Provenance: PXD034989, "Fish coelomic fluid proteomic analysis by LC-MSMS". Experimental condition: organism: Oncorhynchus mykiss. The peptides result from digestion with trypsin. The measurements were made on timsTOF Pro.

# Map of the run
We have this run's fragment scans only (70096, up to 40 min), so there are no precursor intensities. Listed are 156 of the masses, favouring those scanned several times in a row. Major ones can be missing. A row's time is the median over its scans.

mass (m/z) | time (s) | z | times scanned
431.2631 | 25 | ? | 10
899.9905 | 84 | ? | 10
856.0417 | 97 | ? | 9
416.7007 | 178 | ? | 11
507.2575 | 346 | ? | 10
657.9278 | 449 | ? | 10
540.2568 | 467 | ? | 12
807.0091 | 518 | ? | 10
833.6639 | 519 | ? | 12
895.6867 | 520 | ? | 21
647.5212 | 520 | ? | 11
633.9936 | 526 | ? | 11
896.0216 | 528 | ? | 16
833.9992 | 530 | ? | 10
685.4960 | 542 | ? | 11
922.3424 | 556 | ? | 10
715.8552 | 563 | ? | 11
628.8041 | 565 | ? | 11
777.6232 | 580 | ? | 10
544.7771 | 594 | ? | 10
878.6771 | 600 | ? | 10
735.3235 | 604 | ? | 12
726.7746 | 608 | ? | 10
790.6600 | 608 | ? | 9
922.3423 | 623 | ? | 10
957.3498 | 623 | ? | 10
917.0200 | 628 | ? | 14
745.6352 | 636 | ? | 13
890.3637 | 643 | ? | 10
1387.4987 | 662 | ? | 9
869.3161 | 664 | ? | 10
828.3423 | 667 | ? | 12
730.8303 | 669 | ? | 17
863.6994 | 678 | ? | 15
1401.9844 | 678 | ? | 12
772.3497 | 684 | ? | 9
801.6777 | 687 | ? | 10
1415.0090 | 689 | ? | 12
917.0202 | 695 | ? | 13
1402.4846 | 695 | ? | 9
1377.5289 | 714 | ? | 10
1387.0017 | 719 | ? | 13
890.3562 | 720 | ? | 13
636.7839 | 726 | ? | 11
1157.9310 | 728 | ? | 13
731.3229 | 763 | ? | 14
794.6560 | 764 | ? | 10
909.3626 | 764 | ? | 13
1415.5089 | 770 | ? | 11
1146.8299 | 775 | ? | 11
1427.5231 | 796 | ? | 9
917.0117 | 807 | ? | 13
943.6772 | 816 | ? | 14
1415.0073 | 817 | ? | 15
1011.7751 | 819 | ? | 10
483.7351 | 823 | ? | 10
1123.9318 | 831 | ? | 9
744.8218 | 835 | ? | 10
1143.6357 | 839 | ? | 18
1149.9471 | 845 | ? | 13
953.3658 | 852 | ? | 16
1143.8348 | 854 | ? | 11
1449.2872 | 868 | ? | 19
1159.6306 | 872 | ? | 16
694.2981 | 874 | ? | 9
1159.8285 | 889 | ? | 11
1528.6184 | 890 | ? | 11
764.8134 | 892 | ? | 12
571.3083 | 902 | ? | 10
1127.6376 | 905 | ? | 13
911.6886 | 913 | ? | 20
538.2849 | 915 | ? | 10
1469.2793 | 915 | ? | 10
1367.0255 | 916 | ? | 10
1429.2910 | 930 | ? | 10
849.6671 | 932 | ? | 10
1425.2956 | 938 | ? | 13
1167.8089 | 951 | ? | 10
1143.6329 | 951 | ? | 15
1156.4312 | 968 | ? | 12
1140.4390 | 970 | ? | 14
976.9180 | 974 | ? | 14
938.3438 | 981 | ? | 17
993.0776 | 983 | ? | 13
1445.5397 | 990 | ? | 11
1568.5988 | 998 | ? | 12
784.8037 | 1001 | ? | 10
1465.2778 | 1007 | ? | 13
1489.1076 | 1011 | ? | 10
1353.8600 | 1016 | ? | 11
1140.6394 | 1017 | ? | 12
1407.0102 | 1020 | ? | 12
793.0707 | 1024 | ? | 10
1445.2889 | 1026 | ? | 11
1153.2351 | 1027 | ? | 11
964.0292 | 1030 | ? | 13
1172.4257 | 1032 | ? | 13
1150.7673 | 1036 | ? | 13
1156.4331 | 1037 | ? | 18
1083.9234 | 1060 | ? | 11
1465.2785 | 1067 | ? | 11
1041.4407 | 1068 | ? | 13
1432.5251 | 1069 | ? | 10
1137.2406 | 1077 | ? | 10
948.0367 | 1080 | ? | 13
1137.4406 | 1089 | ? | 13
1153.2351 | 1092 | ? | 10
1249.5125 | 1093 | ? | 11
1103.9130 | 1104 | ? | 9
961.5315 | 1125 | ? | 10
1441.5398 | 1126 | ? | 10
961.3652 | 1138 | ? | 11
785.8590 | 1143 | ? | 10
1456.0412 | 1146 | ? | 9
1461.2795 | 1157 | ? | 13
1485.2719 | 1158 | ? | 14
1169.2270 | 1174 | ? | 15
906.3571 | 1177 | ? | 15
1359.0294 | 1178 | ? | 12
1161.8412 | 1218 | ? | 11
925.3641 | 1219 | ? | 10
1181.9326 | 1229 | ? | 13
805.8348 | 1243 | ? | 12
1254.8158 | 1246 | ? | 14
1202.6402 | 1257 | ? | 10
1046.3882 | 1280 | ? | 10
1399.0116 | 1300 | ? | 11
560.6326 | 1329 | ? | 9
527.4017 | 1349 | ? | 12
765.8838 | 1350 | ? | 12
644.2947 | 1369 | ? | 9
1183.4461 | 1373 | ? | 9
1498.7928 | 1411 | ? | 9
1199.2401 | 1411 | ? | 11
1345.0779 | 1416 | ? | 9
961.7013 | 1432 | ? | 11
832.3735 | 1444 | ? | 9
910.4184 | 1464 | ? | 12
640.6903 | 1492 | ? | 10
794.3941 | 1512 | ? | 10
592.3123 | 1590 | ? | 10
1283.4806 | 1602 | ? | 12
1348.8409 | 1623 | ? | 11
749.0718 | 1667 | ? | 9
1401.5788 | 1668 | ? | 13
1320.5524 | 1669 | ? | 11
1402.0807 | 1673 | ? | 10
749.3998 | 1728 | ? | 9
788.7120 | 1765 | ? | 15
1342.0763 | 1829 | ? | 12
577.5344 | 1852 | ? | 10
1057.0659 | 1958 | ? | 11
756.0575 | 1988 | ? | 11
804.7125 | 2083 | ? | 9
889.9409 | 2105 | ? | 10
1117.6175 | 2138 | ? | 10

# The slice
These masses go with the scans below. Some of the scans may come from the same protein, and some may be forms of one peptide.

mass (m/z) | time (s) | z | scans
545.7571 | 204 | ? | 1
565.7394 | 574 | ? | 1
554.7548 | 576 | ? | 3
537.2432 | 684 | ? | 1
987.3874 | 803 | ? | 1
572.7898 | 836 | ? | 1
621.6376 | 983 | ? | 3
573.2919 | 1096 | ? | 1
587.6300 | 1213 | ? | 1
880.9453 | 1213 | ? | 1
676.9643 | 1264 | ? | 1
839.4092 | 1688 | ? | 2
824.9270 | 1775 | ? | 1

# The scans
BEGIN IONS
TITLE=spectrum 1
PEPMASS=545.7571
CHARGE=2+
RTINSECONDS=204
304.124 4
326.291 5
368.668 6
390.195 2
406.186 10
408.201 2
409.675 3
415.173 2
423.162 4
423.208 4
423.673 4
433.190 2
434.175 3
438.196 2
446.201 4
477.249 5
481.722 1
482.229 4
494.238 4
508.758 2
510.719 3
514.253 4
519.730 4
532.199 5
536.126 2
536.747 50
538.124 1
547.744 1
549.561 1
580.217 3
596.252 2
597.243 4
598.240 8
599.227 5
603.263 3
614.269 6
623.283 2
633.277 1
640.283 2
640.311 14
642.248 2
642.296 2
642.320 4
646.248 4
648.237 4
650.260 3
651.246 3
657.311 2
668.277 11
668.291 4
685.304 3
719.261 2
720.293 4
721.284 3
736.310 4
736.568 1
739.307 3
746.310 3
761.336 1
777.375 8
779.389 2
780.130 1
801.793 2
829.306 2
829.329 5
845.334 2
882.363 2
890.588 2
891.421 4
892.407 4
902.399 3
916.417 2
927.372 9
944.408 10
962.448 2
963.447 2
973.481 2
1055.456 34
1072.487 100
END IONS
Annotated peaks:
- y(4), 477.25
- y(5), 640.31
- y(6), 777.38
- y(7), 891.42
- y(8), 962.45
- y(8) 2+, 481.72
- b(5), 614.27
- b(6), 685.30
- b(7), 845.33
- b(8), 944.41
- y(5)-NH3, 623.28
- b(4)-H2O, 433.19
- b(4)-NH3, 434.18
- b(5)-H2O, 596.25
- b(5)-NH3, 597.24
- b(6)-NH3, 668.28
- b(8)-NH3, 927.37
- a(6), 657.31
- p-H2O 2+, 536.75
- internal NHY, 415.17
- internal HYAC(cam), 532.20
- y(8) M+1, 963.45
Ranking:
  QANHYAC(cam)VK, high

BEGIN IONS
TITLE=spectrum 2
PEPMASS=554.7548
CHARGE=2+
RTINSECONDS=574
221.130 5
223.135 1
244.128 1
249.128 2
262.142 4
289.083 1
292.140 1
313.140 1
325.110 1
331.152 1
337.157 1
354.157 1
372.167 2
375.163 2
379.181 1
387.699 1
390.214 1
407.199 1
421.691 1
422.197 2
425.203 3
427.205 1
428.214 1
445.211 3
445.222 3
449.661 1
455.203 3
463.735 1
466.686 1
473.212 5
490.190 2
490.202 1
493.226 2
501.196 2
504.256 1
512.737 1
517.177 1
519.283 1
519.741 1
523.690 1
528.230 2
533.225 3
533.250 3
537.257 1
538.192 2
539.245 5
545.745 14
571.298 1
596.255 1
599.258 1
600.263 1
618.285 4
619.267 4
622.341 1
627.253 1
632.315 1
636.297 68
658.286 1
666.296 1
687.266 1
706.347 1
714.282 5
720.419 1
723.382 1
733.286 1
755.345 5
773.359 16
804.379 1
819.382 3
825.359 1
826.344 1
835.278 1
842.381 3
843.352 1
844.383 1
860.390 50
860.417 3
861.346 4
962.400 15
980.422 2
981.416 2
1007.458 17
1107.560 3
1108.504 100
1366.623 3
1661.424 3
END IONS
Annotated peaks:
- y(2), 262.14
- y(3), 425.20
- y(4), 539.25
- y(5), 636.30
- y(6), 773.36
- y(7), 860.39
- y(8), 1007.46
- b(4), 473.21
- b(8), 962.40
- y(2)-H2O, 244.13
- y(5)-H2O, 618.29
- y(5)-NH3, 619.27
- y(6)-H2O, 755.35
- y(7)-H2O, 842.38
- y(7)-H2O 2+, 421.69
- b(4)-H2O, 455.20
- b(6)-H2O, 666.30
- a(2), 221.13
- a(4), 445.22
- p-H2O 2+, 545.75
- p, 1108.50
- internal FSH-H2O, 354.16
- internal FSH, 372.17
- internal PNY, 375.16
- internal PNYD, 490.19
Ranking:
  TFSHPNYDK, high

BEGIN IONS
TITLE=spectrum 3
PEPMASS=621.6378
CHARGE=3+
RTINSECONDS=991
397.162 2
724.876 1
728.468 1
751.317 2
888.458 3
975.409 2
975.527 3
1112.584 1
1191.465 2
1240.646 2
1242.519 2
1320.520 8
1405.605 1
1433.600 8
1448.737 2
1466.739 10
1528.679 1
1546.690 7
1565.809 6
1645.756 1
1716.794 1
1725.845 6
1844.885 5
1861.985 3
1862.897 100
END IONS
Annotated peaks:
- y(7), 728.47
- y(9), 975.53
- y(10), 1112.58
- y(12), 1240.65
- y(14), 1466.74
- y(15), 1565.81
- y(16), 1725.85
- b(3), 397.16
- b(7), 751.32
- b(9), 975.41
- b(12), 1320.52
- b(13), 1433.60
- b(14), 1546.69
- b(15), 1645.76
- b(16), 1716.79
- y(14)-H2O, 1448.74
- b(14)-H2O, 1528.68
- a(13), 1405.61
- p, 1862.90
Ranking:
  HC(cam)VPEGAHSC(cam)GQILVAK, high

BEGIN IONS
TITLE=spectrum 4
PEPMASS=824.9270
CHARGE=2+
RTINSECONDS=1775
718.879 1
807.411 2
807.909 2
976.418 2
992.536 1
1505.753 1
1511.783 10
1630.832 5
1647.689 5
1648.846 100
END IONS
Annotated peaks:
- y(9), 992.54
- y(14), 1511.78
- p, 1648.85
Ranking:
  HHGPIDAETNLIFGK, low

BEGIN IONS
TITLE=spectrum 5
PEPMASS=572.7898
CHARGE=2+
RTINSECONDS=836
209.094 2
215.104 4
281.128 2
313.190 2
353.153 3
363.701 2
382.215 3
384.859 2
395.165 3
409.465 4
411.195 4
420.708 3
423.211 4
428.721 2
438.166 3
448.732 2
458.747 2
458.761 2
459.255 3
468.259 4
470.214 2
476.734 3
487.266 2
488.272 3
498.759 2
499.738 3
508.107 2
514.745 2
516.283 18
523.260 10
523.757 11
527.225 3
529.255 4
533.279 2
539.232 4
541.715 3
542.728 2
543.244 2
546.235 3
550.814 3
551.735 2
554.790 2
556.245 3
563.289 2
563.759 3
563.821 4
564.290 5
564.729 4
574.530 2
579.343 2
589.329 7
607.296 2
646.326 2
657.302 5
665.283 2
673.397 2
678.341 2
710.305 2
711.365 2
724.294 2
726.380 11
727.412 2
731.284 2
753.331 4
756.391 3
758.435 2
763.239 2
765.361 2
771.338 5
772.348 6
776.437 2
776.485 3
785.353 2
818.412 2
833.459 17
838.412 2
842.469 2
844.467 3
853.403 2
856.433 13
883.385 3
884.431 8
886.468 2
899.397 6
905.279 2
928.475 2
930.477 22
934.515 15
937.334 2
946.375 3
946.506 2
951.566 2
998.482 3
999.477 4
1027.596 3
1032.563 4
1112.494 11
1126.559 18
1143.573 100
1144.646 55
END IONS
Annotated peaks:
- y(5), 589.33
- y(6), 726.38
- y(6) 2+, 363.70
- y(8), 930.48
- y(9) 2+, 523.26
- b(2), 215.10
- b(5), 556.25
- b(6), 657.30
- b(7), 771.34
- b(8), 884.43
- b(9), 998.48
- b(9) 2+, 499.74
- y(7)-NH3, 856.43
- y(7)-NH3 2+, 428.72
- y(9)-NH3 2+, 514.75
- b(7)-H2O, 753.33
- y(9) 2+ M+1, 523.76
Ranking:
  VDGFHTNINK, high

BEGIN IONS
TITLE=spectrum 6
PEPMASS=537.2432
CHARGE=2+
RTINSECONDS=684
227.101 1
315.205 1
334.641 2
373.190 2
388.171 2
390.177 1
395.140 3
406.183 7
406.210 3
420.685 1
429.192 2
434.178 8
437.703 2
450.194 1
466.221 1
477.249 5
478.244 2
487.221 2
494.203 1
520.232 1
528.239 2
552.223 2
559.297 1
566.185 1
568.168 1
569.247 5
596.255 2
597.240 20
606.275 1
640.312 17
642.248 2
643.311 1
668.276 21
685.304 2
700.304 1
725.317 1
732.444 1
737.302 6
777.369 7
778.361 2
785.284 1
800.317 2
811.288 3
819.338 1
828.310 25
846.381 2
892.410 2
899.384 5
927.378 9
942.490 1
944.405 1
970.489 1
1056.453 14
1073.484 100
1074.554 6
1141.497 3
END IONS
Compared with scan 1, the neutral mass is about 17.03 Da lighter. Shared peaks include that scan's y(4), y(5) and y(6). Shifted by that mass: that scan's b(5) to 597.24, b(6) to 668.28, b(7) to 828.31, b(8) to 927.38.
Annotated peaks:
- y(3), 406.21
- y(4), 477.25
- y(5), 640.31
- y(6), 777.37
- b(4), 434.18
- b(5), 597.24
- b(6), 668.28
- b(6) 2+, 334.64
- b(7), 828.31
- b(8), 927.38
- y(7)-NH3 2+, 437.70
- b(7)-NH3, 811.29
- a(4), 406.18
- a(5), 569.25
- a(7), 800.32
- a(8), 899.38
- p-H2O 2+, 528.24
- p, 1073.48
- internal YAC(cam), 395.14
- internal YAC(cam)V, 494.20
Ranking:
  (pyro)-QANHYAC(cam)VK, high

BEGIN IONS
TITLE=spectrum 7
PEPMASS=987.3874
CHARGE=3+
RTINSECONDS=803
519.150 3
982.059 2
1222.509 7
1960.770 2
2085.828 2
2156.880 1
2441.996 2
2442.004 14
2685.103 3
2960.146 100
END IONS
Annotated peaks:
- y(18), 2085.83
- y(19), 2156.88
- y(22), 2442.00
- y(24), 2685.10
- b(4), 519.15
- p, 2960.15
Ranking:
  DC(cam)DQPSTATNC(cam)AIANGGC(cam)DHEC(cam)QNHK, low

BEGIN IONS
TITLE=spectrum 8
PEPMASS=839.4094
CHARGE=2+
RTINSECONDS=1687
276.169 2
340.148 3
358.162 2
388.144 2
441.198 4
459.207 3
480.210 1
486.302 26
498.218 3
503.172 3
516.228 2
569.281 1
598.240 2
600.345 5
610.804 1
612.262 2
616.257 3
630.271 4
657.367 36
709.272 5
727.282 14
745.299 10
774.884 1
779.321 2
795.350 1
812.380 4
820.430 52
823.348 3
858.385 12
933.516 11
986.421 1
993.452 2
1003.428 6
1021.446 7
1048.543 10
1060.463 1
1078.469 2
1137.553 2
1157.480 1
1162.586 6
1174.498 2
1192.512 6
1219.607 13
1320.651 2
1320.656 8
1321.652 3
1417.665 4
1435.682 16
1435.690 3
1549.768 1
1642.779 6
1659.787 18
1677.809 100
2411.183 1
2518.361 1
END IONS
Annotated peaks:
- y(2), 276.17
- y(4), 486.30
- y(5), 600.35
- y(6), 657.37
- y(7), 820.43
- y(8), 933.52
- y(9), 1048.54
- y(10), 1162.59
- y(11), 1219.61
- y(12), 1320.66
- y(13), 1435.68
- y(14) 2+, 774.88
- b(3), 358.16
- b(4), 459.21
- b(5), 516.23
- b(6), 630.27
- b(7), 745.30
- b(8), 858.39
- b(9), 1021.45
- b(10), 1078.47
- b(11), 1192.51
- y(13)-H2O, 1417.67
- b(3)-H2O, 340.15
- b(4)-H2O, 441.20
- b(5)-H2O, 498.22
- b(6)-H2O, 612.26
- b(7)-H2O, 727.28
- b(9)-H2O, 1003.43
- b(10)-H2O, 1060.46
- b(11)-H2O, 1174.50
- a(9), 993.45
- p, 1677.81
- internal DTGN, 388.14
- y(12) M+1, 1321.65
Ranking:
  EIDTGNDIYGNPITR, high

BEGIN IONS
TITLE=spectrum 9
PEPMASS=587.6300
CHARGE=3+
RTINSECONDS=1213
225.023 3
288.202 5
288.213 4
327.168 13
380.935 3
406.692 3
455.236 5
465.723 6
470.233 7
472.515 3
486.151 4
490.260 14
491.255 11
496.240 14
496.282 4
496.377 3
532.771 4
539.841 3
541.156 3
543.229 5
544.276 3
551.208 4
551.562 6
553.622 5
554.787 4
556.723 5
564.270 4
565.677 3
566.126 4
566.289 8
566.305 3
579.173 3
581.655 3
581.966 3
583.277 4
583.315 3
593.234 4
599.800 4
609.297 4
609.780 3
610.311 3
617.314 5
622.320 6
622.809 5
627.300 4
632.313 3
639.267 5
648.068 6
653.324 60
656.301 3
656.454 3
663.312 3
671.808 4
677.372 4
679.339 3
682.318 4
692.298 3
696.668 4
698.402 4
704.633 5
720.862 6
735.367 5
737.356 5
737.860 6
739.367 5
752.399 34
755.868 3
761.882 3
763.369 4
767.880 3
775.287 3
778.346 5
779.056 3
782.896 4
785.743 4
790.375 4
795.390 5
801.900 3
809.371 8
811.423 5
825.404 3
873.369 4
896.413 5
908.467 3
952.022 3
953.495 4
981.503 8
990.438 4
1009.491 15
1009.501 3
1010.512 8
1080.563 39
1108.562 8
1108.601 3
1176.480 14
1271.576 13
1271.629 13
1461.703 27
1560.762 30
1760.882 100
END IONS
Annotated peaks:
- y(2), 288.20
- y(4), 490.26
- y(5), 653.32
- y(5) 2+, 327.17
- y(6), 752.40
- y(12), 1461.70
- y(13), 1560.76
- b(5), 566.29
- b(9), 1009.49
- b(10), 1108.56
- b(10) 2+, 554.79
- b(11), 1271.63
- b(13) 2+, 737.36
- y(6)-NH3, 735.37
- b(6)-NH3, 677.37
- b(9)-H2O 2+, 496.24
- b(11)-H2O 2+, 627.30
- a(9), 981.50
- a(10), 1080.56
- p-NH3 3+, 581.97
- p, 1760.88
- b(13) 2+ M+1, 737.86
Ranking:
  SLVHEKDEAVYSDIR, high

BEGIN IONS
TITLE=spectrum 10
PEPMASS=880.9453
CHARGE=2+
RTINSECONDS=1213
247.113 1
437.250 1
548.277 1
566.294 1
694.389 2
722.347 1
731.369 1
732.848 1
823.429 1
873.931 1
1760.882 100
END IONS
Annotated peaks:
- y(7), 823.43
- b(4), 437.25
- b(5), 566.29
- b(6), 694.39
- y(12)-H2O 2+, 722.35
- b(5)-H2O, 548.28
- p, 1760.88
Ranking:
  SLVHEKDEAVYSDIR, fairly high

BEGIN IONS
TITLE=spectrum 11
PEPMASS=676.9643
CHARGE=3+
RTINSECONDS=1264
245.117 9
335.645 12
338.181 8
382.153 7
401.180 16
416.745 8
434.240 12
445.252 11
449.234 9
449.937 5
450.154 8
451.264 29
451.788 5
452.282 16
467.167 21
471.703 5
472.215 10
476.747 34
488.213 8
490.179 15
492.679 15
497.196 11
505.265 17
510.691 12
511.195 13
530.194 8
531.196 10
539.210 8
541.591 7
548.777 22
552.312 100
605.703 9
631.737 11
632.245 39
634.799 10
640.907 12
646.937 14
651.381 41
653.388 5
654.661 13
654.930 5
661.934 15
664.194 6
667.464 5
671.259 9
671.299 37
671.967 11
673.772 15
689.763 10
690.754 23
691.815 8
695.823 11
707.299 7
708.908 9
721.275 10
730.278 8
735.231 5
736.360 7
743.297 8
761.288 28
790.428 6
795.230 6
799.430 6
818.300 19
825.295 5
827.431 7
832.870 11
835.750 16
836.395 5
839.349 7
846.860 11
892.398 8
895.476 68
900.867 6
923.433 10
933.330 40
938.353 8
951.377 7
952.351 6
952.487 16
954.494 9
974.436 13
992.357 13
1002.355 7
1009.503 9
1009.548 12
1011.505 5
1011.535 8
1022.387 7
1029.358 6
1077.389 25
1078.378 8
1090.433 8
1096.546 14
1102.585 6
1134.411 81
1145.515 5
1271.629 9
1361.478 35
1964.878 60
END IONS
Annotated peaks:
- y(2), 338.18
- y(3), 451.26
- y(4), 552.31
- y(5), 651.38
- y(7), 895.48
- y(8), 952.49
- y(8) 2+, 476.75
- y(9), 1009.50
- y(9) 2+, 505.27
- y(10), 1096.55
- y(10) 2+, 548.78
- y(12) 2+, 634.80
- b(3), 401.18
- b(4), 472.22
- b(5), 632.25
- b(6), 761.29
- b(7), 818.30
- b(8), 933.33
- b(8) 2+, 467.17
- b(9) 2+, 510.69
- b(10), 1077.39
- b(11), 1134.41
- b(13) 2+, 689.76
- y(3)-NH3, 434.24
- b(9)-H2O, 1002.36
- b(10)-H2O 2+, 530.19
- b(13)-NH3, 1361.48
- b(14)-H2O 2+, 730.28
- p-NH3 3+, 671.30
- b(9) 2+ M+1, 511.20
Ranking:
  REDAC(cam)EGDSGGPM(ox)VTLYR, high

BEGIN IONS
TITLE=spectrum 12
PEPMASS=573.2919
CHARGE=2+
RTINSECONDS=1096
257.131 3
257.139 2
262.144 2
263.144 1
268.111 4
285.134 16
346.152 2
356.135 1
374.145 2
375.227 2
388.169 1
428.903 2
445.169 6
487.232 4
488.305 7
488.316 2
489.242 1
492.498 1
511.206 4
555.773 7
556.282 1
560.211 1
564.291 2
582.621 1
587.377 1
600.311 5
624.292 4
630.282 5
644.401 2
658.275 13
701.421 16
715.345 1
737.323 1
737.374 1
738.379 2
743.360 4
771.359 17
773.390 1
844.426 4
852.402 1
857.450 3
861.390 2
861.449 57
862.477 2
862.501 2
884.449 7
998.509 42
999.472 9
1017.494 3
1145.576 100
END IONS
Annotated peaks:
- y(2), 262.14
- y(3), 375.23
- y(4), 488.31
- y(5), 587.38
- y(6), 644.40
- y(7), 701.42
- y(8), 861.45
- y(9), 998.51
- b(2), 285.13
- b(3), 445.17
- b(6), 658.28
- b(7), 771.36
- b(8), 884.45
- b(9), 999.47
- y(8)-NH3, 844.43
- a(2), 257.14
- a(6), 630.28
- p-H2O 2+, 564.29
- p, 1145.58
Ranking:
  FHC(cam)GGVLIDK, high

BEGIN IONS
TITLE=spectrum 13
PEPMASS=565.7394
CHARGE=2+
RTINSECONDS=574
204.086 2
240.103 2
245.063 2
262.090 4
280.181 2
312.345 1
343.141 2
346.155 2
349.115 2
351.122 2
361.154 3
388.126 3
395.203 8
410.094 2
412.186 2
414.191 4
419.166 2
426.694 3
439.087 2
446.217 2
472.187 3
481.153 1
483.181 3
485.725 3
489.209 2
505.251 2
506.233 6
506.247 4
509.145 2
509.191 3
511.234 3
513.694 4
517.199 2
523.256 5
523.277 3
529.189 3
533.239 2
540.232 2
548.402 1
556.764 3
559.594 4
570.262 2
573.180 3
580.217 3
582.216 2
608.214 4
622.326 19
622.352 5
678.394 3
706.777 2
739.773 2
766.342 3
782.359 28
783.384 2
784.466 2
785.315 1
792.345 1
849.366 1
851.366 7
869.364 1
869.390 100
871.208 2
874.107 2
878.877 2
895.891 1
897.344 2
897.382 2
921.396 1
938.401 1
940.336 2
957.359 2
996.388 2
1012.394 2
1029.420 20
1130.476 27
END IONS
Annotated peaks:
- y(3), 395.20
- y(4), 523.26
- y(5), 622.33
- y(6), 782.36
- y(7), 869.39
- y(8), 1029.42
- b(3), 349.12
- b(4), 509.15
- b(5), 608.21
- y(4)-H2O, 505.25
- y(4)-NH3, 506.23
- y(7)-H2O, 851.37
- y(8)-NH3, 1012.39
- a(4), 481.15
- a(5), 580.22
Ranking:
  TC(cam)SC(cam)VQGYR, high

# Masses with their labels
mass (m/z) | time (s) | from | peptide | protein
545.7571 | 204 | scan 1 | QANHYAC(cam)VK | Metalloproteinase inhibitor 2 (A0A060XHF8)
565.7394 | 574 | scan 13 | TC(cam)SC(cam)VQGYR | Vitamin K-dependent protein C (A0A060XHI9)
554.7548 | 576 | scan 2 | TFSHPNYDK | Vitamin K-dependent protein C (A0A060XHI9)
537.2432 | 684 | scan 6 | (pyro)-QANHYAC(cam)VK | Metalloproteinase inhibitor 2 (A0A060XHF8)
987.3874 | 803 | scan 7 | DC(cam)DQPSTATNC(cam)AIANGGC(cam)DHEC(cam)QNHK (uncertain) | Vitamin K-dependent protein C (A0A060XHI9), if the peptide is right
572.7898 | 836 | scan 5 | VDGFHTNINK | Proteasome activator PA28 C-terminal domain-containing protein (A0A8K9URH3)
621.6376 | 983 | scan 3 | HC(cam)VPEGAHSC(cam)GQILVAK | Vitamin K-dependent protein C (A0A060XHI9)
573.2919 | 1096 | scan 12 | FHC(cam)GGVLIDK | Vitamin K-dependent protein C (A0A060XHI9)
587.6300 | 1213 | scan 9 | SLVHEKDEAVYSDIR | Proteasome activator PA28 C-terminal domain-containing protein (A0A8K9URH3)
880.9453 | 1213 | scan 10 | SLVHEKDEAVYSDIR | Proteasome activator PA28 C-terminal domain-containing protein (A0A8K9URH3)
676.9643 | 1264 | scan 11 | REDAC(cam)EGDSGGPM(ox)VTLYR | Vitamin K-dependent protein C (A0A060XHI9)
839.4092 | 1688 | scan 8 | EIDTGNDIYGNPITR | Metalloproteinase inhibitor 2 (A0A060XHF8)
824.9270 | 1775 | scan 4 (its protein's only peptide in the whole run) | HHGPIDAETNLIFGK (uncertain) | C1q domain-containing protein (A0A8C7RKK1), if the peptide is right (rests on one peptide)

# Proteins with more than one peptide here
- Scans 1, 6 and 8: 2 peptides of Metalloproteinase inhibitor 2 (LOC110499421, A0A060XHF8, Oncorhynchus mykiss). These scans cover residues 54-68 and 187-195 of its 220 residues.
- Scans 2, 3, 11, 12 and 13: 5 peptides of Vitamin K-dependent protein C (GSONMT00027096001, A0A060XHI9, Oncorhynchus mykiss). These scans cover residues 161-169, 176-192, 230-239, 279-287 and 384-401 of its 481 residues. Scan 7 may belong here too.
- Scans 5, 9 and 10: 2 peptides of Proteasome activator PA28 C-terminal domain-containing protein (LOC110535189, A0A8K9URH3, Oncorhynchus mykiss). These scans cover residues 172-181 and 204-218 of its 254 residues.